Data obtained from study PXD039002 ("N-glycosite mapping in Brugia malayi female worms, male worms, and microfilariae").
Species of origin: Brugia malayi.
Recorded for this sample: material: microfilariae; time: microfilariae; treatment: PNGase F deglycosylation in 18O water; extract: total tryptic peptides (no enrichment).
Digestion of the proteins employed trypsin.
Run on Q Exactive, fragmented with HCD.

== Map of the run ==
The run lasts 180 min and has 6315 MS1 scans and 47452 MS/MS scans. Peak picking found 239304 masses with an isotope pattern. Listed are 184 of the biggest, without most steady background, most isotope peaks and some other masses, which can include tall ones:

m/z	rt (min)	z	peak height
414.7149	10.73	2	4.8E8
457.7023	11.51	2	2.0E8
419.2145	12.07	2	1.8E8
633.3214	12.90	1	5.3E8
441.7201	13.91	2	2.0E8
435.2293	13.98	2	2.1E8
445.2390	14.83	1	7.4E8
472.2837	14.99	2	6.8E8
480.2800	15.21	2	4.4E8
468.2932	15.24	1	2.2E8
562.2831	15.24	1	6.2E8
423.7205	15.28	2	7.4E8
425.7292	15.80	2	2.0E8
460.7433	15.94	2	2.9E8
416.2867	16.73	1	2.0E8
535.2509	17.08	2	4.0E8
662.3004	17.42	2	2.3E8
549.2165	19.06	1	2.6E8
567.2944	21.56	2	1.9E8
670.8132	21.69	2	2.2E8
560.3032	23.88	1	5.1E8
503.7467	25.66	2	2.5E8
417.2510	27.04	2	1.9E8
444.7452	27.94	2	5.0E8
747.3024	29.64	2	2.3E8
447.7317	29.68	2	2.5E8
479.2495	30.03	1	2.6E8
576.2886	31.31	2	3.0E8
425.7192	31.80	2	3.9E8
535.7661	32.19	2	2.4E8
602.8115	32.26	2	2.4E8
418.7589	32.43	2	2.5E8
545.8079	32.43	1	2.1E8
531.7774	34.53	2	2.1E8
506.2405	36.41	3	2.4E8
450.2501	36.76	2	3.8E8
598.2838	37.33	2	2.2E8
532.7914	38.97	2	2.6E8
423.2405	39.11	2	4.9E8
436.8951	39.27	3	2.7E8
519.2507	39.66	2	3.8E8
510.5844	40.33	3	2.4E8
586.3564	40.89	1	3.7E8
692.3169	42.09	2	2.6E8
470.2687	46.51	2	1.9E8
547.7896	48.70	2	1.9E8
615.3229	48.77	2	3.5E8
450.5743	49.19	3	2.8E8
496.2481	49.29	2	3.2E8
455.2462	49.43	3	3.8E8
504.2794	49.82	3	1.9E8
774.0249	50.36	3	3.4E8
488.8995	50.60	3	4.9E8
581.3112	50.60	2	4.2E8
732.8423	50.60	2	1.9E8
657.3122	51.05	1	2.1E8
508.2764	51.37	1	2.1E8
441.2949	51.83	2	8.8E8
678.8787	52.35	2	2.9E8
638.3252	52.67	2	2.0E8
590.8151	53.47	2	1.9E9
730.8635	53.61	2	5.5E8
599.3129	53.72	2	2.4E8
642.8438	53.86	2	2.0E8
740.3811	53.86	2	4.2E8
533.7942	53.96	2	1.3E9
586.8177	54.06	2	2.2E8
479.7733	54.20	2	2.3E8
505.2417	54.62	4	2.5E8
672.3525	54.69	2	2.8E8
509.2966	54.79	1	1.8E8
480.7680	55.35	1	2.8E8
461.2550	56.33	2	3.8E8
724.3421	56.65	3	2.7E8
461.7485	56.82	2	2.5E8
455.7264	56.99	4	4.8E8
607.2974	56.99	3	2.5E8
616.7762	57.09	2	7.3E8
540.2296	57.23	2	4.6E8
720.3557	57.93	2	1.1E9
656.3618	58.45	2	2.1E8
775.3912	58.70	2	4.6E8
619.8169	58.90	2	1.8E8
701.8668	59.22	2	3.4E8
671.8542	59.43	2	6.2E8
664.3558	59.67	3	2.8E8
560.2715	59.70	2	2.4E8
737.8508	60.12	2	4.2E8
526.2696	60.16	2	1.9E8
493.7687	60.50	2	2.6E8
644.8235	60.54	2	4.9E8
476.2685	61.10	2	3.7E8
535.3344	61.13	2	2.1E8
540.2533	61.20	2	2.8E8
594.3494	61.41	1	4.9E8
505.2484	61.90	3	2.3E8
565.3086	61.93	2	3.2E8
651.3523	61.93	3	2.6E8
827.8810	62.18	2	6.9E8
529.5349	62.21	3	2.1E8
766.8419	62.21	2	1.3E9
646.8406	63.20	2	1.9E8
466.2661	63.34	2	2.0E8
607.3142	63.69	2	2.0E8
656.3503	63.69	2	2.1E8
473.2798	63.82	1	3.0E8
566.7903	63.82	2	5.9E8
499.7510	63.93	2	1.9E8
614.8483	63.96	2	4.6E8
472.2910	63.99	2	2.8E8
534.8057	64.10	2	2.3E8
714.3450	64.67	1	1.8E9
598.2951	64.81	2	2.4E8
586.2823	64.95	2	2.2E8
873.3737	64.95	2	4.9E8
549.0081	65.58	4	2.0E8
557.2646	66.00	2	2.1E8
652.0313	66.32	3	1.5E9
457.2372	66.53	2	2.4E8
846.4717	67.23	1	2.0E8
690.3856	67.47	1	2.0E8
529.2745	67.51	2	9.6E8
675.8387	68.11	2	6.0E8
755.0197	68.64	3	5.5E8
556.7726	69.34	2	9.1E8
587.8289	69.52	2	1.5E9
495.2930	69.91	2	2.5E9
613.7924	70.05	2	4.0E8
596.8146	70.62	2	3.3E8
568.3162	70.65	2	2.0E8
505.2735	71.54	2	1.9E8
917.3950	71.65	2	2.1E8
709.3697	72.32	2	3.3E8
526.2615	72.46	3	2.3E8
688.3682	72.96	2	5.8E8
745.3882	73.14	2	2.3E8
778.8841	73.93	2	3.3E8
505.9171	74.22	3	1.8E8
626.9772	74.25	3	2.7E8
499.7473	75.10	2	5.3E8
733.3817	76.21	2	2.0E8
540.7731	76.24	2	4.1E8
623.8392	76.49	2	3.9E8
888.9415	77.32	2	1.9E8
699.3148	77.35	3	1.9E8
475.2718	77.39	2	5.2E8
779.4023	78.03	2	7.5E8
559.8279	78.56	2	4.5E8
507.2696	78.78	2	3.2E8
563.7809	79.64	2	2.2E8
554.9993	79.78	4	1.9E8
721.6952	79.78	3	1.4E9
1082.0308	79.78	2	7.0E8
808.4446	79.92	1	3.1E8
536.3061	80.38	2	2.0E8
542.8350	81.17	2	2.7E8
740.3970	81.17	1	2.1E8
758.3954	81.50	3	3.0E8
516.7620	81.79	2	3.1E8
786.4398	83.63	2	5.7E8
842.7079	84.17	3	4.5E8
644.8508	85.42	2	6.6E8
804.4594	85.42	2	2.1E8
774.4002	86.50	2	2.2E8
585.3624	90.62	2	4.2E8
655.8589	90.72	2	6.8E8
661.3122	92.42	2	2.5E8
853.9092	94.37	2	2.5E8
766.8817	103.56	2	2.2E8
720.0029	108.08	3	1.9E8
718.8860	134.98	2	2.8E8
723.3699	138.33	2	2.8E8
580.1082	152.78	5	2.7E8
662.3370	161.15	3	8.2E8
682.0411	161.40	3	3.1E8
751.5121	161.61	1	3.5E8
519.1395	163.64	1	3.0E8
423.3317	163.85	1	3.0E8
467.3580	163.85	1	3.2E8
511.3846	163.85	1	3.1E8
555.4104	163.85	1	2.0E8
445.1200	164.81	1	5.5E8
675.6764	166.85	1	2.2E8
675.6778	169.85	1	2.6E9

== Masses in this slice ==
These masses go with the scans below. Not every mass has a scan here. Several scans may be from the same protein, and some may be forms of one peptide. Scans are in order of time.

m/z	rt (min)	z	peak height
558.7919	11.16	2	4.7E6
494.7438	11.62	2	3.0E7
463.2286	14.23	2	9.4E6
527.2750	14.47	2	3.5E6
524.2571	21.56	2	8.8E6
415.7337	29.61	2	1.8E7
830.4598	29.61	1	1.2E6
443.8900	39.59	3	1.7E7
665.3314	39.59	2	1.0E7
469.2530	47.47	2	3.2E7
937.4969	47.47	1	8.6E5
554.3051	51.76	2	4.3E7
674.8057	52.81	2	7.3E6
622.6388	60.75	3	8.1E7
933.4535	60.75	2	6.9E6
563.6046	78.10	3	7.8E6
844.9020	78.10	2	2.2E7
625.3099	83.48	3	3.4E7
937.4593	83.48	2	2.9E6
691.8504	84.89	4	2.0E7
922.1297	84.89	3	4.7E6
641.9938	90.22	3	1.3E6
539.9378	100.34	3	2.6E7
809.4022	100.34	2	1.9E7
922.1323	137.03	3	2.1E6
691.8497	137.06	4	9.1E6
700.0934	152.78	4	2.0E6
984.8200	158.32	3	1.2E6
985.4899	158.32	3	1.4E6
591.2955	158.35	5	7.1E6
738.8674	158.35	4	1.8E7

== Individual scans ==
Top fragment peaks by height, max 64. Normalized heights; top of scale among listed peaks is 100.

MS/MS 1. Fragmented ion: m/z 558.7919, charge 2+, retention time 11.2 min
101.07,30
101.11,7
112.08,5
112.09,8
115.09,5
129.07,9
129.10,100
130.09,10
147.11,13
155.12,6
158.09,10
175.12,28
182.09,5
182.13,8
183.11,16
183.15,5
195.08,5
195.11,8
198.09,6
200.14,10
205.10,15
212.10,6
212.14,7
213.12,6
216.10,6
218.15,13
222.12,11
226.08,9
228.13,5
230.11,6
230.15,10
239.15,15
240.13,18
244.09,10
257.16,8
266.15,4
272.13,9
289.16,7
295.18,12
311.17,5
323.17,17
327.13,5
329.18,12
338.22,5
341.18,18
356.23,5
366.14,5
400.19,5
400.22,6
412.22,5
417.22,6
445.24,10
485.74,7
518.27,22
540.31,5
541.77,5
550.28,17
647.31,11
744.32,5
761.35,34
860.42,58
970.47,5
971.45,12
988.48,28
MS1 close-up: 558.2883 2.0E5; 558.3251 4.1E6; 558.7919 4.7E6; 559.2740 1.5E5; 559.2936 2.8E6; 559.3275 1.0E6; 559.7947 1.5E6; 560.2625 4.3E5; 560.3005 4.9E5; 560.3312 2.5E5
ID: KQVNETQNR
Conf.: 0.99
Protein: BMA-UNC-54 (bma-unc-54.2, A0A0K0JD94)
Labelled peaks: 101.07 (Imm-Q) | 101.11 (a1) | 112.09 (Imm-R-NH3) | 158.09 (y1-NH3) | 175.12 (y1) | 200.14 (int QV-CO) | 212.10 (int TQ-H2O) | 216.10 (int NE-CO) | 226.08 (int NE-H2O) | 228.13 (int QV) | 230.11 (int TQ) | 239.15 (b2-H2O) | 240.13 (b2-NH3) | 244.09 (int NE) | 257.16 (b2) | 272.13 (y2-NH3) | 289.16 (y2) | 338.22 (b3-H2O) | 356.23 (b3) | 400.19 (y3-NH3) | 417.22 (y3) | 485.74 (y8-H2O++) | 518.27 (y4) | 550.28 (precursor-NH3++) | 647.31 (y5) | 744.32 (y6-NH3) | 761.35 (y6) | 860.42 (y7) | 970.47 (y8-H2O) | 971.45 (y8-NH3) | 988.48 (y8)

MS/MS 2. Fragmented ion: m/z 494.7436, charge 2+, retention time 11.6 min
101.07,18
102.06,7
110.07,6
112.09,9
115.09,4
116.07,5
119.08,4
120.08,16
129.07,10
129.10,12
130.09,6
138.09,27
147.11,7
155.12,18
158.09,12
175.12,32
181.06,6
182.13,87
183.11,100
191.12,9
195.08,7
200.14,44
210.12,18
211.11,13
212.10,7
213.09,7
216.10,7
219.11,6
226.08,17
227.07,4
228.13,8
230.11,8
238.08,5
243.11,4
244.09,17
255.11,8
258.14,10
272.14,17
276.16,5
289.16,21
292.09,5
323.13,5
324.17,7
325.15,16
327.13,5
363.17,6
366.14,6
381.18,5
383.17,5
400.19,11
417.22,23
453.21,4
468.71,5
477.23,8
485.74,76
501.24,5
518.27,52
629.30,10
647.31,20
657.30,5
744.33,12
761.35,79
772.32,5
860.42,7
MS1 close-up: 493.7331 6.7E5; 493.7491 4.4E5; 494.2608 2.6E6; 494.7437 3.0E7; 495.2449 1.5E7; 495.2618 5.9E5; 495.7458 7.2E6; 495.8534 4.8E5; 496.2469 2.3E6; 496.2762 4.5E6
Against scan 1, the neutral mass is about 128.10 Da lighter. Recurring here: scan 1's y1, y2, y3, y4, y5, y6 and y7. Moved by the same mass: scan 1's b3 to 228.13 (b2 here).
ID: QVNETQNR
Conf.: 0.99
Protein: BMA-UNC-54 (bma-unc-54.2, A0A0K0JD94)
Labelled peaks: 101.07 (a1) | 102.06 (Imm-E) | 112.09 (Imm-R-NH3) | 158.09 (y1-NH3) | 175.12 (y1) | 200.14 (a2) | 210.12 (b2-H2O) | 211.11 (b2-NH3) | 212.10 (int TQ-H2O) | 216.10 (int NE-CO) | 226.08 (int NE-H2O) | 228.13 (b2) | 230.11 (int TQ) | 243.11 (int QN) | 244.09 (int NE) | 272.14 (y2-NH3) | 289.16 (y2) | 324.17 (b3-H2O) | 325.15 (b3-NH3) | 381.18 (y6++) | 400.19 (y3-NH3) | 417.22 (y3) | 453.21 (b4-H2O) | 485.74 (precursor-H2O++) | 501.24 (y4-NH3) | 518.27 (y4) | 629.30 (y5-H2O) | 647.31 (y5) | 744.33 (y6-NH3) | 761.35 (y6) | 860.42 (y7)

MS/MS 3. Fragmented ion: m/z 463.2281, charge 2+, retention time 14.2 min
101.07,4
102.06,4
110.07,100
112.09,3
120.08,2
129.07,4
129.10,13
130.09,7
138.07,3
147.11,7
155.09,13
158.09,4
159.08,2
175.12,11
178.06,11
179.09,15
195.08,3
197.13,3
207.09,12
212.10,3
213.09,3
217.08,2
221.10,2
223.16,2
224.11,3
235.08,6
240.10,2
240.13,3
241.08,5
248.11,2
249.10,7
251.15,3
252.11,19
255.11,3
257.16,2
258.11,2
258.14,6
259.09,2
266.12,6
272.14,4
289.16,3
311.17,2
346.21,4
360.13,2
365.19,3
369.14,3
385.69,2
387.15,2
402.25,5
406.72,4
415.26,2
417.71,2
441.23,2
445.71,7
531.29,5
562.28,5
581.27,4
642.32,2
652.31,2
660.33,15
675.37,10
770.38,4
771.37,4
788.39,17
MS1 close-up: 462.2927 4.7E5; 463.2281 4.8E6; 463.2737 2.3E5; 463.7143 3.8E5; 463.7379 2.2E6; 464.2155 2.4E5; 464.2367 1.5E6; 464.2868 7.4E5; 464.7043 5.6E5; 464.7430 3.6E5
ID: HQEEINR
Conf.: 0.99
Protein: BMA-UNC-54 (bma-unc-54.2, A0A0K0JD94)
Labelled peaks: 101.07 (Imm-Q) | 102.06 (Imm-E) | 110.07 (Imm-H) | 112.09 (Imm-R-NH3) | 158.09 (y1-NH3) | 175.12 (y1) | 240.10 (int QE-H2O) | 241.08 (int EE-H2O) | 248.11 (b2-H2O) | 249.10 (b2-NH3) | 258.11 (int QE) | 259.09 (int EE) | 266.12 (b2) | 272.14 (y2-NH3) | 289.16 (y2) | 369.14 (int QEE-H2O) | 385.69 (y6-H2O++) | 387.15 (int QEE) | 402.25 (y3) | 531.29 (y4) | 642.32 (y5-H2O) | 660.33 (y5) | 770.38 (y6-H2O) | 771.37 (y6-NH3) | 788.39 (y6)

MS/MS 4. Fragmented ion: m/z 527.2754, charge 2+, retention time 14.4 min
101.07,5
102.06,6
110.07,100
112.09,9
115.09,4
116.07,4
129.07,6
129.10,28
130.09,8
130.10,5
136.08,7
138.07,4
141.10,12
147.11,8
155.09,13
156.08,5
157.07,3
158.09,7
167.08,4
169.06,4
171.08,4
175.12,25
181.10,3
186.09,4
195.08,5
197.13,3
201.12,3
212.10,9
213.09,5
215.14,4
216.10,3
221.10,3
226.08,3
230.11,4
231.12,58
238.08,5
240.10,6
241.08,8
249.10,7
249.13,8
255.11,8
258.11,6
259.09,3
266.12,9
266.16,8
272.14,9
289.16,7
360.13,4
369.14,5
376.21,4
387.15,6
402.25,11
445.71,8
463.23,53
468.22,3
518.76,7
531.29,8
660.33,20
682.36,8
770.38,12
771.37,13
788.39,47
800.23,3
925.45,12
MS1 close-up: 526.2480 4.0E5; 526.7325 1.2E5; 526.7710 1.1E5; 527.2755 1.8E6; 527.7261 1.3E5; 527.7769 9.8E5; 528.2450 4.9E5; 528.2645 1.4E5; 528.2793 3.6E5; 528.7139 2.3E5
Against scan 3, this peptide measures about 128.09 Da heavier. Shared peaks include scan 3's y1, y2, y3, y4, y5 and y6.
ID: KHQEEINR
Conf.: 0.99
Protein: BMA-UNC-54 (bma-unc-54.2, A0A0K0JD94)
Labelled peaks: 101.07 (Imm-Q) | 102.06 (Imm-E) | 110.07 (Imm-H) | 112.09 (Imm-R-NH3) | 158.09 (y1-NH3) | 175.12 (y1) | 230.11 (int QE-CO) | 240.10 (int QE-H2O) | 241.08 (int EE-H2O) | 249.13 (b2-NH3) | 258.11 (int QE) | 259.09 (int EE) | 266.12 (int HQ) | 266.16 (b2) | 272.14 (y2-NH3) | 289.16 (y2) | 369.14 (int QEE-H2O) | 376.21 (b3-H2O) | 387.15 (int QEE) | 402.25 (y3) | 463.23 (y7++) | 518.76 (precursor-NH3++) | 531.29 (y4) | 660.33 (y5) | 770.38 (y6-H2O) | 771.37 (y6-NH3) | 788.39 (y6) | 925.45 (y7)

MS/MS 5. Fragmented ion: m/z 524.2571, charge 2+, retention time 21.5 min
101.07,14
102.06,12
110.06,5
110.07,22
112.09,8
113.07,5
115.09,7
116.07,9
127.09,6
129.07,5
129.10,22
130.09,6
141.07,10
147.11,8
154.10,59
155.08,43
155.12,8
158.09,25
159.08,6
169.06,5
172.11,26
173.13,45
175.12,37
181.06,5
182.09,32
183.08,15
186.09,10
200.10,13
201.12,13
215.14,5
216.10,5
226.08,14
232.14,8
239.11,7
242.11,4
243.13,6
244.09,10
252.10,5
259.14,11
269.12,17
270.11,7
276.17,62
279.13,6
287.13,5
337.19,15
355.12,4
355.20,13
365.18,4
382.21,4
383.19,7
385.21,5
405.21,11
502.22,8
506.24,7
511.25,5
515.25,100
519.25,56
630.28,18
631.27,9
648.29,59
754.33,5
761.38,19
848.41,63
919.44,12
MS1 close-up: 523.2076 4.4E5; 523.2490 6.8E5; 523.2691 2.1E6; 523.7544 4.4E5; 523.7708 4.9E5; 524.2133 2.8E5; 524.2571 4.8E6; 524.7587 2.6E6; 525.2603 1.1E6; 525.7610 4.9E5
ID: QASLENETR
Conf.: 0.99
Protein: BMA-UNC-54 (bma-unc-54.2, A0A0K0JD94)
Labelled peaks: 101.07 (a1) | 102.06 (Imm-E) | 112.09 (Imm-R-NH3) | 141.07 (int AS-H2O) | 158.09 (y1-NH3) | 159.08 (int AS) | 172.11 (a2) | 173.13 (int SL-CO) | 175.12 (y1) | 182.09 (b2-H2O) | 183.08 (b2-NH3) | 200.10 (b2) | 201.12 (int SL) | 215.14 (int LE-CO) | 216.10 (int EN-CO) | 226.08 (int EN-H2O) | 243.13 (int LE) | 244.09 (int EN) | 259.14 (a3) | 269.12 (b3-H2O) | 270.11 (b3-NH3) | 276.17 (y2) | 287.13 (b3) | 382.21 (b4-H2O) | 383.19 (b4-NH3) | 405.21 (y3) | 502.22 (y4-NH3) | 511.25 (b5-H2O) | 515.25 (precursor-H2O++) | 519.25 (y4) | 630.28 (y5-H2O) | 631.27 (y5-NH3) | 648.29 (y5) | 754.33 (b7-H2O) | 761.38 (y6) | 848.41 (y7) | 919.44 (y8)

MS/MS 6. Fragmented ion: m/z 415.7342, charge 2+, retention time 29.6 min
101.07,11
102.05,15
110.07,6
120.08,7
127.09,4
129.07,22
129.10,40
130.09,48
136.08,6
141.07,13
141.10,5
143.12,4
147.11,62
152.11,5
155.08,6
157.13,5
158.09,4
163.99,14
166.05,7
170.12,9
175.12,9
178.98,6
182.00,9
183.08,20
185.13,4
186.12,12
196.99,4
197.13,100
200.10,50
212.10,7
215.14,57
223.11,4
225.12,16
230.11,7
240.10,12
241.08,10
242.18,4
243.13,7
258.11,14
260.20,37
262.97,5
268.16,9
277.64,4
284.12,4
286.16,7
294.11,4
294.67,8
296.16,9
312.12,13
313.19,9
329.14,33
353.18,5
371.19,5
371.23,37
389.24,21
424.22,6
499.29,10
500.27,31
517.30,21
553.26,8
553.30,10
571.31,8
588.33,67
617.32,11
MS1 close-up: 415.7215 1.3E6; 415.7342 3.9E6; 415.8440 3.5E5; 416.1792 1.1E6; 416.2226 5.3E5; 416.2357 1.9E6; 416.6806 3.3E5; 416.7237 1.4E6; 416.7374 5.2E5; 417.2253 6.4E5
ID: ELAQEIK
Conf.: 0.99
Protein: BMA-UNC-54 (bma-unc-54.2, A0A0K0JD94)
Labelled peaks: 101.07 (Imm-Q) | 102.05 (a1) | 129.10 (y1-H2O) | 130.09 (y1-NH3) | 147.11 (y1) | 157.13 (int LA-CO) | 185.13 (int LA) | 200.10 (int AQ) | 215.14 (a2) | 225.12 (b2-H2O) | 230.11 (int QE-CO) | 240.10 (int QE-H2O) | 242.18 (y2-H2O) | 243.13 (b2) | 258.11 (int QE) | 260.20 (y2) | 286.16 (y5-NH3++) | 294.67 (y5++) | 296.16 (b3-H2O) | 313.19 (int LAQ) | 329.14 (int AQE) | 353.18 (int QEI-H2O) | 371.19 (int QEI) | 371.23 (y3-H2O) | 389.24 (y3) | 424.22 (b4-H2O) | 499.29 (y4-H2O) | 500.27 (y4-NH3) | 517.30 (y4) | 553.26 (b5-H2O) | 571.31 (y5-NH3) | 588.33 (y5)

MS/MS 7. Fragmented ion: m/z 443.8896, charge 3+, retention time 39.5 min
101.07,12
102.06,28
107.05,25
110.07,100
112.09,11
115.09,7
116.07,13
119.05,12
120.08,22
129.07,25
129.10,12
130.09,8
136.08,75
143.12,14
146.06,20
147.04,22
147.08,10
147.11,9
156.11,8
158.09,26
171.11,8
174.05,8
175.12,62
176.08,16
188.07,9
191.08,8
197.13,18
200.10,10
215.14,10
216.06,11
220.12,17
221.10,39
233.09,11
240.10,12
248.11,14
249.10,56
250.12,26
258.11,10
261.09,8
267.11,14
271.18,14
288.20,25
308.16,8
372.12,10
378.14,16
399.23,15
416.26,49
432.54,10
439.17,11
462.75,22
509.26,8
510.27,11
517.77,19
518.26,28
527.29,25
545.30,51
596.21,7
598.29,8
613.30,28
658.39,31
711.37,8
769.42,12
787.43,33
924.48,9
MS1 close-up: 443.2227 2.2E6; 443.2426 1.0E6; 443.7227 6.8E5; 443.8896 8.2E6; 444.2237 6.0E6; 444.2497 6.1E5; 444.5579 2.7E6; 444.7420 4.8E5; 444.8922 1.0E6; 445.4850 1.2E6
ID: NYQHEIEQIR
Conf.: 0.99
Protein: BMA-UNC-54 (bma-unc-54.2, A0A0K0JD94)
Labelled peaks: 101.07 (Imm-Q) | 102.06 (Imm-E) | 110.07 (Imm-H) | 112.09 (Imm-R-NH3) | 136.08 (Imm-Y) | 158.09 (y1-NH3) | 175.12 (y1) | 240.10 (int EQ-H2O) | 249.10 (int HE-H2O) | 250.12 (a2) | 258.11 (int EQ) | 261.09 (b2-NH3) | 267.11 (int HE) | 271.18 (y2-NH3) | 288.20 (y2) | 399.23 (y3-NH3) | 416.26 (y3) | 462.75 (y7++) | 517.77 (y8-H2O++) | 518.26 (y8-NH3++) | 527.29 (y4-H2O) | 545.30 (y4) | 658.39 (y5) | 769.42 (y6-H2O) | 787.43 (y6) | 924.48 (y7)

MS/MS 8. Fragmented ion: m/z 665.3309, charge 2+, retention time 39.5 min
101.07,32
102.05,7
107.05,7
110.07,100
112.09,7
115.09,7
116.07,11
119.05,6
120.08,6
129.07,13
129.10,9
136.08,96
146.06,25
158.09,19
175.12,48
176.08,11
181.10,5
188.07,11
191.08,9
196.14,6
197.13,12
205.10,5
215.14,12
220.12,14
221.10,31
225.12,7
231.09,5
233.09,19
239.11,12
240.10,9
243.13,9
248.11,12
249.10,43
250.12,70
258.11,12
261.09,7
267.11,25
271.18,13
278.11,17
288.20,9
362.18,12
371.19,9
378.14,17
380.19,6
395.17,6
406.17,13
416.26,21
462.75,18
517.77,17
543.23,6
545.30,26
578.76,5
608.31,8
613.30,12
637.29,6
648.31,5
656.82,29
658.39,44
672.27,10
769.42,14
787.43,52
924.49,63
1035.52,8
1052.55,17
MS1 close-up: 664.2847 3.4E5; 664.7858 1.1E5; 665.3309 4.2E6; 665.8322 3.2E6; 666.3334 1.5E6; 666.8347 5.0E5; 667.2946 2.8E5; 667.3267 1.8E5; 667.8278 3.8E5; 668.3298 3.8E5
The same neutral mass as scan 7, in a different charge state and at about the same time. Recurring here: scan 7's y1, y2, y3, y4, y5, y6, y7 and y7++.
ID: NYQHEIEQIR
Conf.: 0.99
Protein: BMA-UNC-54 (bma-unc-54.2, A0A0K0JD94)
Labelled peaks: 101.07 (Imm-Q) | 102.05 (Imm-E) | 110.07 (Imm-H) | 112.09 (Imm-R-NH3) | 136.08 (Imm-Y) | 158.09 (y1-NH3) | 175.12 (y1) | 215.14 (int EI-CO) | 225.12 (int EI-H2O) | 239.11 (int HE-CO) | 240.10 (int EQ-H2O) | 243.13 (int EI) | 249.10 (int HE-H2O) | 250.12 (a2) | 258.11 (int EQ) | 261.09 (b2-NH3) | 267.11 (int HE) | 271.18 (y2-NH3) | 278.11 (b2) | 288.20 (y2) | 362.18 (int HEI-H2O) | 371.19 (int IEQ) | 380.19 (int HEI) | 395.17 (int QHE) | 406.17 (b3) | 416.26 (y3) | 462.75 (y7++) | 517.77 (y8-H2O++) | 543.23 (b4) | 545.30 (y4) | 608.31 (y9++) | 656.82 (precursor-NH3++) | 658.39 (y5) | 672.27 (b5) | 769.42 (y6-H2O) | 787.43 (y6) | 924.49 (y7) | 1035.52 (y8-NH3) | 1052.55 (y8)

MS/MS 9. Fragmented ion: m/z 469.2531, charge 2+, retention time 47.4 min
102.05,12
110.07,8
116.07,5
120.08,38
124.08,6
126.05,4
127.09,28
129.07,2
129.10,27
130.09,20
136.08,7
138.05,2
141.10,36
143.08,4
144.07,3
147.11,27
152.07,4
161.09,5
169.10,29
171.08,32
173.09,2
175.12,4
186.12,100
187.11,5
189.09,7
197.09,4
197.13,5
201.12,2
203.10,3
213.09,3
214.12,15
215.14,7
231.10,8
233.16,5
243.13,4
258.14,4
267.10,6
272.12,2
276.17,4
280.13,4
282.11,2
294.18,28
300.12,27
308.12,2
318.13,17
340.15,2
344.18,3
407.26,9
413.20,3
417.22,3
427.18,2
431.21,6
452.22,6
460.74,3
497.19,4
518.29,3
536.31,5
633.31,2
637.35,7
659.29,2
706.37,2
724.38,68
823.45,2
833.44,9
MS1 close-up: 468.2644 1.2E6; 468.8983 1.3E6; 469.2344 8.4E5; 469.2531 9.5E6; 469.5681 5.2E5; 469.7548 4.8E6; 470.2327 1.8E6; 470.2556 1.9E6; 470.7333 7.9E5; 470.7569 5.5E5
ID: NVSTELFK
Conf.: 0.99
Protein: BMA-UNC-54 (bma-unc-54.2, A0A0K0JD94)
Labelled peaks: 102.05 (Imm-E) | 120.08 (Imm-F) | 129.10 (y1-H2O) | 130.09 (y1-NH3) | 147.11 (y1) | 161.09 (int ST-CO) | 169.10 (int VS-H2O) | 171.08 (int ST-H2O) | 186.12 (a2) | 187.11 (int VS) | 189.09 (int ST) | 197.09 (b2-NH3) | 203.10 (int TE-CO) | 213.09 (int TE-H2O) | 214.12 (b2) | 215.14 (int EL-CO) | 231.10 (int TE) | 243.13 (int EL) | 276.17 (y2-H2O) | 294.18 (y2) | 300.12 (int STE-H2O) | 318.13 (int STE) | 344.18 (int TEL) | 407.26 (y3) | 431.21 (int STEL) | 460.74 (precursor-NH3++) | 518.29 (y4-H2O) | 536.31 (y4) | 637.35 (y5) | 706.37 (y6-H2O) | 724.38 (y6) | 823.45 (y7)

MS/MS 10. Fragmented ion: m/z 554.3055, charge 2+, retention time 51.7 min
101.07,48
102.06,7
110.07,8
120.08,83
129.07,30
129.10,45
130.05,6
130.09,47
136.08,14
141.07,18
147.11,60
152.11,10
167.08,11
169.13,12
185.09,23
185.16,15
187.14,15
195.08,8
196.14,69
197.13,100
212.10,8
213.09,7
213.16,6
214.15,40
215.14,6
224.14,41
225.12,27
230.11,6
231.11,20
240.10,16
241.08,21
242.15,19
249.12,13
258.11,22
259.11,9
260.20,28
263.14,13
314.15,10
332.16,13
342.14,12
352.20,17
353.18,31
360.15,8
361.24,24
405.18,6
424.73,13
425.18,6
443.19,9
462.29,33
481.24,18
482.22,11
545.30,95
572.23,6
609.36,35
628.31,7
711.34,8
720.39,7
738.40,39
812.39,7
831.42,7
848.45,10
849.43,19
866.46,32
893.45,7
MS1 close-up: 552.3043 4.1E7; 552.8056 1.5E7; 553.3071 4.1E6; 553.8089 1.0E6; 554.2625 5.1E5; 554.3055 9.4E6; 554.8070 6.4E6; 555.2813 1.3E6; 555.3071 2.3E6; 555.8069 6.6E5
ID: QLQEFTTLK
Conf.: 0.99
Protein: BMA-UNC-54 (bma-unc-54.2, A0A0K0JD94)
Labelled peaks: 101.07 (a1) | 102.06 (Imm-E) | 120.08 (Imm-F) | 129.10 (y1-H2O) | 130.09 (y1-NH3) | 147.11 (y1) | 187.14 (int TL-CO) | 197.13 (int TL-H2O) | 214.15 (a2) | 215.14 (int TL) | 224.14 (b2-H2O) | 225.12 (b2-NH3) | 230.11 (int QE-CO) | 231.11 (int FT-H2O) | 240.10 (int QE-H2O) | 242.15 (b2) | 249.12 (int FT) | 258.11 (int QE) | 260.20 (y2) | 352.20 (b3-H2O) | 353.18 (b3-NH3) | 361.24 (y3) | 405.18 (int QEF) | 424.73 (y7-H2O++) | 462.29 (y4) | 481.24 (b4-H2O) | 482.22 (b4-NH3) | 545.30 (precursor-H2O++) | 609.36 (y5) | 628.31 (b5-H2O) | 720.39 (y6-H2O) | 738.40 (y6) | 848.45 (y7-H2O) | 849.43 (y7-NH3) | 866.46 (y7)

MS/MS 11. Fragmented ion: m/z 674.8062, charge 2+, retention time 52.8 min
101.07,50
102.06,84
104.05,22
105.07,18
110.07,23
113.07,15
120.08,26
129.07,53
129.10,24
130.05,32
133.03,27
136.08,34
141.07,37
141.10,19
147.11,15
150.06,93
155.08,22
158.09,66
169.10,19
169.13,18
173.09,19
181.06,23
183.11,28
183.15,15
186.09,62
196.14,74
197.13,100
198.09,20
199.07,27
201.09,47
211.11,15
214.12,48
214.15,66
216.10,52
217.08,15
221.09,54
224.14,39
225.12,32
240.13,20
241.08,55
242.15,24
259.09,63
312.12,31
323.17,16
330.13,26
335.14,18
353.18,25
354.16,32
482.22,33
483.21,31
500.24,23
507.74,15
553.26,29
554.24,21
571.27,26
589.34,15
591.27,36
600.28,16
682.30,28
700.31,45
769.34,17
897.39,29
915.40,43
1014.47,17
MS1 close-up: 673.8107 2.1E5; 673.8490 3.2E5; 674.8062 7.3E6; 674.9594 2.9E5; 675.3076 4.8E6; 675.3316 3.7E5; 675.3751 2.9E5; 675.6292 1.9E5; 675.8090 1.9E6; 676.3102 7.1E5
ID: QIEEAESQVNAM
Conf.: 0.99
Protein: BMA-UNC-54 (bma-unc-54.2, A0A0K0JD94)
Labelled peaks: 101.07 (a1) | 102.06 (Imm-E) | 104.05 (Imm-M) | 150.06 (y1) | 214.15 (a2) | 221.09 (y2) | 224.14 (b2-H2O) | 225.12 (b2-NH3) | 242.15 (b2) | 312.12 (int EEA-H2O) | 330.13 (int EEA) | 335.14 (y3) | 353.18 (b3-H2O) | 354.16 (b3-NH3) | 482.22 (b4-H2O) | 483.21 (b4-NH3) | 500.24 (b4) | 553.26 (b5-H2O) | 554.24 (b5-NH3) | 571.27 (b5) | 682.30 (b6-H2O) | 700.31 (b6) | 769.34 (b7-H2O) | 897.39 (b8-H2O) | 915.40 (b8) | 1014.47 (b9)

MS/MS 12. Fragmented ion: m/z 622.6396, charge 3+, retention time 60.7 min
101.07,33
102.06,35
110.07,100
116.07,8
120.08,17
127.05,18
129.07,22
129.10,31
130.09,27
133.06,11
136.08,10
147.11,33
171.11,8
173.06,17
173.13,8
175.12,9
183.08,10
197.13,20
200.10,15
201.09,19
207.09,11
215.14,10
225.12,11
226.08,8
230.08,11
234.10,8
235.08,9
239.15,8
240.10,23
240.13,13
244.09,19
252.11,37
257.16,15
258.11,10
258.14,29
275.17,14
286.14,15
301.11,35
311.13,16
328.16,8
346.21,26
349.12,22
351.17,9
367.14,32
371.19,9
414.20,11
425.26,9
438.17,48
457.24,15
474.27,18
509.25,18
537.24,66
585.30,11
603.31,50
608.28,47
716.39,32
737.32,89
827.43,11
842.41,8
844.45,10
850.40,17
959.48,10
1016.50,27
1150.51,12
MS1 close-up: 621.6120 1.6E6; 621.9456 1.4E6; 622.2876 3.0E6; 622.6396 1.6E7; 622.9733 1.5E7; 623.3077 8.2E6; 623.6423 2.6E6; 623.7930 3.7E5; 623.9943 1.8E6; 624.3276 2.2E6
ID: HNDAVAELGDQIEQAQK
Conf.: 0.99
Protein: BMA-UNC-54 (bma-unc-54.2, A0A0K0JD94)
Labelled peaks: 101.07 (Imm-Q) | 102.06 (Imm-E) | 110.07 (Imm-H) | 129.10 (y1-H2O) | 130.09 (y1-NH3) | 147.11 (y1) | 171.11 (int AV) | 173.06 (int GD) | 183.08 (int AE-H2O) | 200.10 (int QA) | 201.09 (int AE) | 230.08 (int ND) | 234.10 (b2-H2O) | 235.08 (b2-NH3) | 240.10 (int EQ-H2O) | 244.09 (int DQ) | 252.11 (b2) | 257.16 (y2-H2O) | 258.11 (int EQ) | 258.14 (y2-NH3) | 275.17 (y2) | 286.14 (int DAV) | 301.11 (int NDA) | 328.16 (int QAQ) | 346.21 (y3) | 349.12 (b3-H2O) | 367.14 (b3) | 371.19 (int QIE) | 414.20 (int LGDQ) | 438.17 (b4) | 457.24 (y4-NH3) | 474.27 (y4) | 509.25 (a5) | 537.24 (b5) | 585.30 (y5-H2O) | 603.31 (y5) | 608.28 (b6) | 716.39 (y6) | 737.32 (b7) | 827.43 (y7-NH3) | 844.45 (y7) | 850.40 (b8) | 959.48 (y8) | 1016.50 (y9) | 1150.51 (b11)

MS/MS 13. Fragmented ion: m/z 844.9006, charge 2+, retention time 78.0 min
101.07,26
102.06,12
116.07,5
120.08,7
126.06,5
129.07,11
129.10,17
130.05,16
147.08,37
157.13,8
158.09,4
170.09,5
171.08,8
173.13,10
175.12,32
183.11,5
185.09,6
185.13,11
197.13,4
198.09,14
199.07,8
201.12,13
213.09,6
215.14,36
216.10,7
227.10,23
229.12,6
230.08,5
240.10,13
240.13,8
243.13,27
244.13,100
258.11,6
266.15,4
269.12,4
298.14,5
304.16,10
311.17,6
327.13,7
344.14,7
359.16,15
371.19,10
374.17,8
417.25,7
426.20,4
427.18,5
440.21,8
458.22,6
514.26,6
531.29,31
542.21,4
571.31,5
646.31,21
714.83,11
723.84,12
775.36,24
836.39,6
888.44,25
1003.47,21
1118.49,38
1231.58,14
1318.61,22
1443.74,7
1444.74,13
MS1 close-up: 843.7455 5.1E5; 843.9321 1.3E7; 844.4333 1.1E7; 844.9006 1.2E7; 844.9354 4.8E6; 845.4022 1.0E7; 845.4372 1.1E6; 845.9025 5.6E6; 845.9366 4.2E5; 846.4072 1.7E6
ID: LEQSLDDLEDNLER
Conf.: 0.99
Protein: BMA-UNC-54 (bma-unc-54.2, A0A0K0JD94)
Labelled peaks: 101.07 (Imm-Q) | 102.06 (Imm-E) | 158.09 (y1-NH3) | 173.13 (int SL-CO) | 175.12 (y1) | 183.11 (int SL-H2O) | 198.09 (int QS-H2O) | 201.12 (int SL) | 215.14 (a2) | 216.10 (int QS) | 229.12 (int LD) | 230.08 (int DN) | 240.10 (int EQ-H2O) | 243.13 (b2) | 258.11 (int EQ) | 304.16 (y2) | 344.14 (int LDD) | 371.19 (b3) | 417.25 (y3) | 440.21 (b4-H2O) | 458.22 (b4) | 514.26 (y4-NH3) | 531.29 (y4) | 571.31 (b5) | 646.31 (y5) | 714.83 (y12-H2O++) | 723.84 (y12++) | 775.36 (y6) | 836.39 (precursor-NH3++) | 888.44 (y7) | 1003.47 (y8) | 1118.49 (y9) | 1231.58 (y10) | 1318.61 (y11)

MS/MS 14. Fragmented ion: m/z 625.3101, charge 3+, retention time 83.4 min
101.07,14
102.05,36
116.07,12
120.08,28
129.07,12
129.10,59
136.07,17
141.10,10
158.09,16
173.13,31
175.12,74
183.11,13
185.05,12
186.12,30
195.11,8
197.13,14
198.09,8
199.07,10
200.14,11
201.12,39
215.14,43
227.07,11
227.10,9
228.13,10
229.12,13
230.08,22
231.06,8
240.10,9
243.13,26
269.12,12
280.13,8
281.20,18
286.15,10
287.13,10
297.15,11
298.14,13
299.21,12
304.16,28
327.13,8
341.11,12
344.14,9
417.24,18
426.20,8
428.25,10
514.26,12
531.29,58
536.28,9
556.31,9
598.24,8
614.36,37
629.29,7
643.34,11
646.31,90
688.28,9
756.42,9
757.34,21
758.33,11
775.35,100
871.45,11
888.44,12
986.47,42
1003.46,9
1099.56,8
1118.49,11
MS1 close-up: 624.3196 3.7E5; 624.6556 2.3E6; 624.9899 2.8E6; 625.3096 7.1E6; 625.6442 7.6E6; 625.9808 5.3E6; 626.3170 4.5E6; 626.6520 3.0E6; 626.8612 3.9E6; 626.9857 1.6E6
Relative to scan 13, this peptide measures about 185.12 Da heavier. Shared peaks include that scan's y2, y3, y4, y5, y6, y7, y8 and y9. Shifted by that mass: scan 13's b2 to 428.25 (b4 here), b3 to 556.31 (b5 here), b4 to 643.34 (b6 here), b5 to 756.42 (b7 here).
ID: GKLEQSLDDLEDNLER
Conf.: 0.99
Protein: BMA-UNC-54 (bma-unc-54.2, A0A0K0JD94)
Labelled peaks: 101.07 (Imm-Q) | 102.05 (Imm-E) | 141.10 (b3-H2O++) | 158.09 (y1-NH3) | 173.13 (int SL-CO) | 175.12 (y1) | 183.11 (int SL-H2O) | 186.12 (b2) | 200.14 (int NL-CO) | 201.12 (int SL) | 215.14 (int LE-CO) | 228.13 (int NL) | 229.12 (int LD) | 230.08 (int DN) | 231.06 (int DD) | 243.13 (int LE) | 281.20 (b3-H2O) | 286.15 (y2-H2O) | 287.13 (y2-NH3) | 299.21 (b3) | 304.16 (y2) | 344.14 (int LDD) | 417.24 (y3) | 428.25 (b4) | 514.26 (y4-NH3) | 531.29 (y4) | 556.31 (b5) | 629.29 (y5-NH3) | 643.34 (b6) | 646.31 (y5) | 756.42 (b7) | 757.34 (y6-H2O) | 758.33 (y6-NH3) | 775.35 (y6) | 871.45 (b8) | 888.44 (y7) | 986.47 (b9) | 1003.46 (y8) | 1099.56 (b10) | 1118.49 (y9)

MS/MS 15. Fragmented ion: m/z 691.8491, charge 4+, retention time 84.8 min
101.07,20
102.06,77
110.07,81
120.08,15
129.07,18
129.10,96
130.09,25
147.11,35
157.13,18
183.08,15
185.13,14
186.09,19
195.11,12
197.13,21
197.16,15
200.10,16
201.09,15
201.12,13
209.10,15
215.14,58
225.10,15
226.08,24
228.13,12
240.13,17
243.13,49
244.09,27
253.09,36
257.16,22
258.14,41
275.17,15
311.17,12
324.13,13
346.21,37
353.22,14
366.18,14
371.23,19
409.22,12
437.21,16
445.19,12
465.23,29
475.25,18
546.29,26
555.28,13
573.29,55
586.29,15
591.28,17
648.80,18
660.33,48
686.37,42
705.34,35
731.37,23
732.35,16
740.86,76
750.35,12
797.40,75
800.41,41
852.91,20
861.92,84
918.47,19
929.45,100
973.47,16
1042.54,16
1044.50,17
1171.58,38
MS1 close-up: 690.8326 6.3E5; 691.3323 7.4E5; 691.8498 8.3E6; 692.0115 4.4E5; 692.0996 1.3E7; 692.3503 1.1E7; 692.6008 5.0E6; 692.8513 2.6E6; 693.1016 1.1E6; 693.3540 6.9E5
ID: KLESDINELEIALDHANQANAEAQK
Conf.: 0.99
Protein: BMA-UNC-54 (bma-unc-54.2, A0A0K0JD94)
Labelled peaks: 101.07 (Imm-Q) | 102.06 (Imm-E) | 110.07 (Imm-H) | 129.10 (y1-H2O) | 130.09 (y1-NH3) | 147.11 (y1) | 157.13 (int IA-CO) | 183.08 (int AE-H2O) | 185.13 (int IA) | 186.09 (int AN) | 200.10 (int QA) | 201.09 (int AE) | 209.10 (int HA) | 215.14 (int LE-CO) | 225.10 (int DH-CO) | 226.08 (int NE-H2O) | 228.13 (int IN) | 243.13 (int LE) | 244.09 (int NE) | 253.09 (int DH) | 257.16 (y2-H2O) | 258.14 (y2-NH3) | 275.17 (y2) | 324.13 (int DHA) | 346.21 (y3) | 353.22 (b3-H2O) | 366.18 (int LDH) | 371.23 (b3) | 437.21 (int ALDH) | 445.19 (int LESD) | 465.23 (b8++) | 475.25 (y4) | 546.29 (y5) | 555.28 (b5-H2O) | 573.29 (b5) | 586.29 (b10++) | 591.28 (y11++) | 648.80 (y12++) | 660.33 (y6) | 686.37 (b6) | 705.34 (y13++) | 731.37 (y7) | 732.35 (y14-NH3++) | 740.86 (y14++) | 797.40 (y15++) | 800.41 (b7) | 852.91 (y16-H2O++) | 861.92 (y16++) | 918.47 (y17++) | 929.45 (b8) | 973.47 (y9) | 1042.54 (b9) | 1044.50 (y10) | 1171.58 (b10)

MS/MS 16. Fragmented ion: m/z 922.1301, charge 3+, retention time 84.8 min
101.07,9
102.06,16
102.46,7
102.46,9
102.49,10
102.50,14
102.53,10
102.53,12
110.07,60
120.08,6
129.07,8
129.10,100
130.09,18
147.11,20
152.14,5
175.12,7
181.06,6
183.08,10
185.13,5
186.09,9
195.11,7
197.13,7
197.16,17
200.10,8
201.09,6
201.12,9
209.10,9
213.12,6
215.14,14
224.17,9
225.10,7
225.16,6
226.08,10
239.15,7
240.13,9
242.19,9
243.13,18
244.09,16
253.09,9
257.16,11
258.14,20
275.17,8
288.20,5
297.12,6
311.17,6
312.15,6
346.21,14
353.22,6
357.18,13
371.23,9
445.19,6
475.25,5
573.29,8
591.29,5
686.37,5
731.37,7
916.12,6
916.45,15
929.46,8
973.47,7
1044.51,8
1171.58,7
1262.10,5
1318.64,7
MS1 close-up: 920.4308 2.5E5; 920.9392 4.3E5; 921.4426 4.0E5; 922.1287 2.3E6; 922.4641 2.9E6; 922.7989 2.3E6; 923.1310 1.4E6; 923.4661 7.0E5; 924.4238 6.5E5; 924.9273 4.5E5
Same neutral mass as scan 15, in a different charge state and at about the same time. Shared peaks include that scan's y1, y2, y3, y4, y7, y9, y10 and y11++.
ID: KLESDINELEIALDHANQANAEAQK
Conf.: 0.99
Protein: BMA-UNC-54 (bma-unc-54.2, A0A0K0JD94)
Labelled peaks: 101.07 (Imm-Q) | 102.06 (Imm-E) | 110.07 (Imm-H) | 129.10 (y1-H2O) | 130.09 (y1-NH3) | 147.11 (y1) | 224.17 (b2-H2O) | 225.16 (b2-NH3) | 242.19 (b2) | 257.16 (y2-H2O) | 258.14 (y2-NH3) | 275.17 (y2) | 346.21 (y3) | 353.22 (b3-H2O) | 357.18 (int INE) | 371.23 (b3) | 445.19 (int LESD) | 475.25 (y4) | 573.29 (b5) | 591.29 (y11++) | 686.37 (b6) | 731.37 (y7) | 916.12 (precursor-H2O+++) | 916.45 (precursor-NH3+++) | 929.46 (b8) | 973.47 (y9) | 1044.51 (y10) | 1171.58 (b10) | 1262.10 (y23++) | 1318.64 (y24++)

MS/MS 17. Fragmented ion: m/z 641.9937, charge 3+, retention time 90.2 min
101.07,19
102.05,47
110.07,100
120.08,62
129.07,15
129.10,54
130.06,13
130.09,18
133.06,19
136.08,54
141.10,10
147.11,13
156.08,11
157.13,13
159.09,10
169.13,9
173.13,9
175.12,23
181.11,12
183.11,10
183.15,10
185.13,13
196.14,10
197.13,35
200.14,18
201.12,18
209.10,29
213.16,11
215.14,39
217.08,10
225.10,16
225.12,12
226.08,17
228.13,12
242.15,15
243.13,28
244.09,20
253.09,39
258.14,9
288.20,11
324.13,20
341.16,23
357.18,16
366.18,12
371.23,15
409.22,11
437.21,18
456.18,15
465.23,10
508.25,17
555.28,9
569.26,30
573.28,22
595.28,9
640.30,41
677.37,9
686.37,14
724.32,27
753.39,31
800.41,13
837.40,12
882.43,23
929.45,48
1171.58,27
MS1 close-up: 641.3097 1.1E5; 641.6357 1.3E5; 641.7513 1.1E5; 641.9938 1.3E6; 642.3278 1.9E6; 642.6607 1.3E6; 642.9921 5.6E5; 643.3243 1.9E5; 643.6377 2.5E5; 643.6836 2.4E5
Against scan 15, this peptide measures about 840.41 Da lighter. Recurring here: that scan's b3, b5, b6, b7, b8, b8++ and b10. Shifted by that mass: scan 15's y9 to 133.06 (y1 here).
ID: KLESDINELEIALDHAN
Conf.: 0.99
Protein: BMA-UNC-54 (bma-unc-54.2, A0A0K0JD94)
Labelled peaks: 102.05 (Imm-E) | 110.07 (Imm-H) | 133.06 (y1) | 324.13 (y3-NH3) | 341.16 (y3) | 357.18 (int INE) | 366.18 (int LDH) | 371.23 (b3) | 437.21 (int ALDH) | 456.18 (y4) | 465.23 (b8++) | 555.28 (b5-H2O) | 569.26 (y5) | 573.28 (b5) | 640.30 (y6) | 686.37 (b6) | 753.39 (y7) | 800.41 (b7) | 882.43 (y8) | 929.45 (b8) | 1171.58 (b10)

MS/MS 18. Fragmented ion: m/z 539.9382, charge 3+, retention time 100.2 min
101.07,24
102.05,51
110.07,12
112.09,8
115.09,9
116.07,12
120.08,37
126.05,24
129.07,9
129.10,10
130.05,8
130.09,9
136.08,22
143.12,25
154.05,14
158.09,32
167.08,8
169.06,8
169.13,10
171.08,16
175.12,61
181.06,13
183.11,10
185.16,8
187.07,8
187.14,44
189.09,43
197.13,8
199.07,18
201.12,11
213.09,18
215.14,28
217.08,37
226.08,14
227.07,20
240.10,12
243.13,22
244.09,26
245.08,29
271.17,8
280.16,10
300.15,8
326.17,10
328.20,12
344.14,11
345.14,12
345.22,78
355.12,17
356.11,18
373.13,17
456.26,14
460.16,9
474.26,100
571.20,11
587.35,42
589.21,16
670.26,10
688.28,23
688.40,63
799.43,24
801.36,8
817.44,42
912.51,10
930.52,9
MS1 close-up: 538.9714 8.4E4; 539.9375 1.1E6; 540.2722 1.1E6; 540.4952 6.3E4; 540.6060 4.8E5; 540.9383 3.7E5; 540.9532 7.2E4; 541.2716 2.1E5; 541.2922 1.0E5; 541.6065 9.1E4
ID: SEQDEVLETIEGLR
Conf.: 0.99
Protein: BMA-UNC-54 (bma-unc-54.2, A0A0K0JD94)
Labelled peaks: 101.07 (Imm-Q) | 102.05 (Imm-E) | 112.09 (Imm-R-NH3) | 158.09 (y1-NH3) | 169.06 (int EG-H2O) | 175.12 (y1) | 187.07 (int EG) | 187.14 (int TI-CO) | 189.09 (a2) | 197.13 (int TI-H2O) | 199.07 (b2-H2O) | 215.14 (int TI) | 217.08 (b2) | 227.07 (int DE-H2O) | 243.13 (int LE) | 244.09 (int QD) | 245.08 (int DE) | 271.17 (y2-NH3) | 300.15 (int IEG) | 328.20 (y3-NH3) | 344.14 (int DEV) | 345.14 (b3) | 345.22 (y3) | 355.12 (int EQD-H2O) | 373.13 (int EQD) | 456.26 (y4-H2O) | 460.16 (b4) | 474.26 (y4) | 571.20 (b5-H2O) | 587.35 (y5) | 589.21 (b5) | 670.26 (b6-H2O) | 688.28 (b6) | 688.40 (y6) | 799.43 (y7-H2O) | 801.36 (b7) | 817.44 (y7) | 912.51 (y8-H2O) | 930.52 (y8)

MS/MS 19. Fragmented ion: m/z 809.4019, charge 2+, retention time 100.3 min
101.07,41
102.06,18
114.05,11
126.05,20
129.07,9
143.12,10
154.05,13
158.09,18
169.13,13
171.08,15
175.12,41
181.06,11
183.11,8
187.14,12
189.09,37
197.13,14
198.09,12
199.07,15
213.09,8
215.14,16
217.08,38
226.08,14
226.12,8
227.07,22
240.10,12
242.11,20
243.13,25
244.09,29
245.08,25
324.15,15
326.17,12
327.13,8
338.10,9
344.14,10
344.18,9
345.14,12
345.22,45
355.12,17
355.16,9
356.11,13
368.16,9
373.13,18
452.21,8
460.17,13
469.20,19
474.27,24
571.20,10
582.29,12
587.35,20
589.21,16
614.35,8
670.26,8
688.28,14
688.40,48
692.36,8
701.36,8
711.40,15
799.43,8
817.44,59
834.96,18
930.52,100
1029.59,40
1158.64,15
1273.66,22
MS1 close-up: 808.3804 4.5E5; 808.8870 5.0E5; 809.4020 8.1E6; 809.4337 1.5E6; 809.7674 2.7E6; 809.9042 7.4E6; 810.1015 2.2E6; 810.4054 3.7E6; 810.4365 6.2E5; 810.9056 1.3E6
Same neutral mass as scan 18, in a different charge state and at about the same time. Shared peaks include scan 18's b6, y1, y3, y4, y5, y6, y7 and y8.
ID: SEQDEVLETIEGLR
Conf.: 0.99
Protein: BMA-UNC-54 (bma-unc-54.2, A0A0K0JD94)
Labelled peaks: 101.07 (Imm-Q) | 102.06 (Imm-E) | 158.09 (y1-NH3) | 175.12 (y1) | 187.14 (int TI-CO) | 189.09 (a2) | 197.13 (int TI-H2O) | 199.07 (b2-H2O) | 215.14 (int TI) | 217.08 (b2) | 227.07 (int DE-H2O) | 243.13 (int LE) | 244.09 (int QD) | 245.08 (int DE) | 326.17 (int LET-H2O) | 327.13 (b3-H2O) | 344.14 (int DEV) | 344.18 (int LET) | 345.14 (b3) | 345.22 (y3) | 355.12 (int EQD-H2O) | 373.13 (int EQD) | 460.17 (b4) | 474.27 (y4) | 571.20 (b5-H2O) | 587.35 (y5) | 589.21 (b5) | 670.26 (b6-H2O) | 688.28 (b6) | 688.40 (y6) | 692.36 (y12-H2O++) | 701.36 (y12++) | 799.43 (y7-H2O) | 817.44 (y7) | 930.52 (y8) | 1029.59 (y9) | 1158.64 (y10) | 1273.66 (y11)

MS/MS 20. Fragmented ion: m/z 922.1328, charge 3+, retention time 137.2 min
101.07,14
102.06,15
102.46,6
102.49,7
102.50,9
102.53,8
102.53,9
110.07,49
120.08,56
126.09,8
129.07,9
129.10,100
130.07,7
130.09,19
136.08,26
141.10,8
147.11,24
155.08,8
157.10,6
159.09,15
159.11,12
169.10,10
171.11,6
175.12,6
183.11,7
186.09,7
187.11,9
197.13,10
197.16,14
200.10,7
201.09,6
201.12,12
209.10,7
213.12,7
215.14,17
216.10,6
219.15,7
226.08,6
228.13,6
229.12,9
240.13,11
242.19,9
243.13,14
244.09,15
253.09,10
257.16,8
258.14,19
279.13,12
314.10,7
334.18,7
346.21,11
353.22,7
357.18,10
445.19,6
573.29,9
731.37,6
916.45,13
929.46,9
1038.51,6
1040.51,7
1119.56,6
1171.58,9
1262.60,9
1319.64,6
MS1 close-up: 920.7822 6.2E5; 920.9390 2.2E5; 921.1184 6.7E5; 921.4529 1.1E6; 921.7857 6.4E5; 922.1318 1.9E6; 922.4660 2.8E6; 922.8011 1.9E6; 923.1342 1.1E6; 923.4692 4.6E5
Same precursor as scan 16, but 52 min later. Shared peaks include that scan's b2, b5, b8, b10, y1, y3 and y7.
ID: KLESDINELEIALDHANQANAEAQK
Conf.: 0.90
Protein: BMA-UNC-54 (bma-unc-54.2, A0A0K0JD94)
Labelled peaks: 101.07 (Imm-Q) | 102.06 (Imm-E) | 110.07 (Imm-H) | 129.10 (y1-H2O) | 130.09 (y1-NH3) | 147.11 (y1) | 242.19 (b2) | 257.16 (y2-H2O) | 258.14 (y2-NH3) | 346.21 (y3) | 353.22 (b3-H2O) | 357.18 (int INE) | 445.19 (int LESD) | 573.29 (b5) | 731.37 (y7) | 916.45 (precursor-NH3+++) | 929.46 (b8) | 1171.58 (b10)

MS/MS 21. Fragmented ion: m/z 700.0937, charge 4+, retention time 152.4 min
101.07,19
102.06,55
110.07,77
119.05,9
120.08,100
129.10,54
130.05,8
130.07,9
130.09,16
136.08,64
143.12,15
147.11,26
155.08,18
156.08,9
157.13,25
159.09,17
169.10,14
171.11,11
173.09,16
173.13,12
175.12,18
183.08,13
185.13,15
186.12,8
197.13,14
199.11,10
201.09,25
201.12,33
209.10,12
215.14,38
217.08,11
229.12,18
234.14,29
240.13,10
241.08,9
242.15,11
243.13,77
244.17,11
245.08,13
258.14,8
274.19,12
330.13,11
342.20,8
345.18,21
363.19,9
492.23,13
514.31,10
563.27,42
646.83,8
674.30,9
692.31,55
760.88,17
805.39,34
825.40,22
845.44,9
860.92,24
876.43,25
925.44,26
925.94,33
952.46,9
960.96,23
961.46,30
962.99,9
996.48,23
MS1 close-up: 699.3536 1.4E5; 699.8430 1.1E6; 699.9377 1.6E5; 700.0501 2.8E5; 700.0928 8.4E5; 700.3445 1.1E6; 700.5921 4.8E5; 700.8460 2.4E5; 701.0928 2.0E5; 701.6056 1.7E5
ID: LEVEKDELQHALDEAEAALEAEESK via the M+1 peak
Conf.: 0.99
Protein: BMA-UNC-54 (bma-unc-54.2, A0A0K0JD94)
Labelled peaks: 101.07 (Imm-Q) | 102.06 (Imm-E) | 110.07 (Imm-H) | 129.10 (y1-H2O) | 130.09 (y1-NH3) | 147.11 (y1) | 157.13 (int AL-CO) | 173.09 (y3-H2O++) | 183.08 (int EA-H2O) | 185.13 (int AL) | 201.09 (int EA) | 201.12 (int EV-CO) | 209.10 (int HA) | 215.14 (a2) | 217.08 (int ES) | 229.12 (int EV) | 234.14 (y2) | 240.13 (int EK-H2O) | 242.15 (int LQ) | 243.13 (b2) | 245.08 (int DE) | 258.14 (int EK) | 330.13 (int EAE) | 342.20 (b3) | 345.18 (y3-H2O) | 363.19 (y3) | 492.23 (y4) | 563.27 (y5) | 646.83 (b11++) | 674.30 (y6-H2O) | 692.31 (y6) | 760.88 (b13++) | 805.39 (y7) | 825.40 (b14++) | 860.92 (b15++) | 876.43 (y8) | 925.44 (b16++) | 925.94 (b16++ iso1) | 960.96 (b17++) | 961.46 (b17++ iso1) | 996.48 (b18++)

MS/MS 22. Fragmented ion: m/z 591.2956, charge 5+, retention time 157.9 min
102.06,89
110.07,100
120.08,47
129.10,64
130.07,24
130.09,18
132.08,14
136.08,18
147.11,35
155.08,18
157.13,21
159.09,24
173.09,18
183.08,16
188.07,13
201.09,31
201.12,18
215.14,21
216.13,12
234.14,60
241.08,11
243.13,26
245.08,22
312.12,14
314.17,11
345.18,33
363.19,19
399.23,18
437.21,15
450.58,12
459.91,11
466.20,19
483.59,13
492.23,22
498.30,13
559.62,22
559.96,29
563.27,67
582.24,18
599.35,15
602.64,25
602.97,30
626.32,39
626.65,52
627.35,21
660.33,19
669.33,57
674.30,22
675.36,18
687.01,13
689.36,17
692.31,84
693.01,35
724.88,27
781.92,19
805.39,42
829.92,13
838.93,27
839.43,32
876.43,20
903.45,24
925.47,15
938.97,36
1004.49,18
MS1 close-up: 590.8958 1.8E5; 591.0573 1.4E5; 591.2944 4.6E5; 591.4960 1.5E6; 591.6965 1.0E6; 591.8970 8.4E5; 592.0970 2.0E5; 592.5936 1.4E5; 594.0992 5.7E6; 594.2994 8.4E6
ID: RLEVEKDELQHALDEAEAALEAEESK
Conf.: 0.99
Protein: BMA-UNC-54 (bma-unc-54.2, A0A0K0JD94)
Labelled peaks: 102.06 (Imm-E) | 110.07 (Imm-H) | 129.10 (y1-H2O) | 130.09 (y1-NH3) | 147.11 (y1) | 173.09 (y3-H2O++) | 183.08 (int EA-H2O) | 201.09 (int EA) | 215.14 (int LE-CO) | 216.13 (y2-H2O) | 234.14 (y2) | 243.13 (int LE) | 245.08 (int DE) | 314.17 (int ALE) | 345.18 (y3-H2O) | 363.19 (y3) | 399.23 (b3) | 437.21 (int HALD) | 459.91 (b11+++) | 483.59 (b12+++) | 492.23 (y4) | 498.30 (b4) | 559.62 (b14+++) | 559.96 (b14+++ iso1) | 563.27 (y5) | 599.35 (a5) | 602.64 (b15+++) | 602.97 (b15+++ iso1) | 626.32 (b16+++) | 626.65 (b16+++ iso1) | 627.35 (b5) | 669.33 (b17+++) | 674.30 (y6-H2O) | 689.36 (b11++) | 692.31 (y6) | 693.01 (b18+++) | 724.88 (b12++) | 805.39 (y7) | 829.92 (b14-H2O++) | 838.93 (b14++) | 839.43 (b14++ iso1) | 876.43 (y8) | 903.45 (b15++) | 938.97 (b16++)

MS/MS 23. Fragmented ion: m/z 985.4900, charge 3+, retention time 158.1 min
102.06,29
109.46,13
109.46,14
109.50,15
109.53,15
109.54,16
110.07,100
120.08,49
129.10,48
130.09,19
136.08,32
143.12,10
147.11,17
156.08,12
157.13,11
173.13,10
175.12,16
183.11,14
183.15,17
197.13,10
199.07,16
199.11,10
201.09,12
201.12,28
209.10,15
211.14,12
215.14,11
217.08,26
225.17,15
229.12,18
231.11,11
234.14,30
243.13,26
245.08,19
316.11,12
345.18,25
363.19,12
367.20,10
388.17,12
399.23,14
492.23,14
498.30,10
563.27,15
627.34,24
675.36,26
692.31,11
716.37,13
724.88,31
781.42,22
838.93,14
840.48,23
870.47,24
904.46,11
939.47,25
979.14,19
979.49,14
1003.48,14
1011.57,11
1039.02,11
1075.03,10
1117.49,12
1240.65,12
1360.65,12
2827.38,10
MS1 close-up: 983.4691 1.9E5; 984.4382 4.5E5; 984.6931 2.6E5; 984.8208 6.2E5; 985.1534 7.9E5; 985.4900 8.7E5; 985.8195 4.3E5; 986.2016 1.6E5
ID: RLEVEKDELQHALDEAEAALEAEESK via the M+2 peak
Conf.: 0.99
Protein: BMA-UNC-54 (bma-unc-54.2, A0A0K0JD94)
Labelled peaks: 102.06 (Imm-E) | 110.07 (Imm-H) | 129.10 (y1-H2O) | 130.09 (y1-NH3) | 147.11 (y1) | 234.14 (y2) | 316.11 (int DEA) | 345.18 (y3-H2O) | 363.19 (y3) | 399.23 (b3) | 492.23 (y4) | 498.30 (b4) | 563.27 (y5) | 627.34 (b5) | 692.31 (y6) | 716.37 (b12-NH3++) | 724.88 (b12++) | 781.42 (b13++) | 838.93 (b14++) | 870.47 (b7) | 979.14 (precursor-NH3+++) | 1039.02 (b18++) | 1240.65 (b10)

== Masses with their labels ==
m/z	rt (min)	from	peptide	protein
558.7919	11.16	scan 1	KQVNETQNR	bma-unc-54.2
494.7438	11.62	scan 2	QVNETQNR	bma-unc-54.2
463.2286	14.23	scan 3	HQEEINR	bma-unc-54.2
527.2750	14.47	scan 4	KHQEEINR	bma-unc-54.2
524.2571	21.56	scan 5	QASLENETR	bma-unc-54.2
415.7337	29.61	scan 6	ELAQEIK	bma-unc-54.2
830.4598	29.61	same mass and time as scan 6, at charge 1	ELAQEIK	bma-unc-54.2
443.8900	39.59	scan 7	NYQHEIEQIR	bma-unc-54.2
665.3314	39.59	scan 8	NYQHEIEQIR	bma-unc-54.2
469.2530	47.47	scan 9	NVSTELFK	bma-unc-54.2
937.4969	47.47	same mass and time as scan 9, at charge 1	NVSTELFK	bma-unc-54.2
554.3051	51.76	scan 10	QLQEFTTLK	bma-unc-54.2
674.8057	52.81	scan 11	QIEEAESQVNAM	bma-unc-54.2
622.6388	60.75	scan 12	HNDAVAELGDQIEQAQK	bma-unc-54.2
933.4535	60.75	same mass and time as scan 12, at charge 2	HNDAVAELGDQIEQAQK	bma-unc-54.2
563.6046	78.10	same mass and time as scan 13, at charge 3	LEQSLDDLEDNLER	bma-unc-54.2
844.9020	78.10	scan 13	LEQSLDDLEDNLER	bma-unc-54.2
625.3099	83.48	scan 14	GKLEQSLDDLEDNLER	bma-unc-54.2
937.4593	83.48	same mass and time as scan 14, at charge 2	GKLEQSLDDLEDNLER	bma-unc-54.2
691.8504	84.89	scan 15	KLESDINELEIALDHANQANAEAQK	bma-unc-54.2
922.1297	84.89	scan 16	KLESDINELEIALDHANQANAEAQK	bma-unc-54.2
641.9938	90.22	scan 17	KLESDINELEIALDHAN	bma-unc-54.2
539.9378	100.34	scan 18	SEQDEVLETIEGLR	bma-unc-54.2
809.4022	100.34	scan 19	SEQDEVLETIEGLR	bma-unc-54.2
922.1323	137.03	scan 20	KLESDINELEIALDHANQANAEAQK	bma-unc-54.2
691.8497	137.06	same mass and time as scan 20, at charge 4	KLESDINELEIALDHANQANAEAQK	bma-unc-54.2
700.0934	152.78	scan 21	LEVEKDELQHALDEAEAALEAEESK via the M+1 peak	bma-unc-54.2
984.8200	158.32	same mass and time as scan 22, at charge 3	RLEVEKDELQHALDEAEAALEAEESK	bma-unc-54.2
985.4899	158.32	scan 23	RLEVEKDELQHALDEAEAALEAEESK via the M+2 peak	bma-unc-54.2
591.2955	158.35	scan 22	RLEVEKDELQHALDEAEAALEAEESK	bma-unc-54.2
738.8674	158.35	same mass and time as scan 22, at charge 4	RLEVEKDELQHALDEAEAALEAEESK	bma-unc-54.2

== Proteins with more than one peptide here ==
- Scans 1, 2, 3, 4, 5, 6, 7, 8, 9, 10, 11, 12, 13, 14, 15, 16, 17, 18, 19, 20, 21, 22 and 23: 18 peptides of BMA-UNC-54 (bma-unc-54.2, A0A0K0JD94). These scans cover residues 1004-1011, 1032-1047, 1113-1121, 1203-1219, 1276-1284, 1297-1308, 1342-1351, 1483-1490, 1493-1506, 1511-1517, 1539-1564, 1605-1613 and 1624-1648 of its 1957 residues.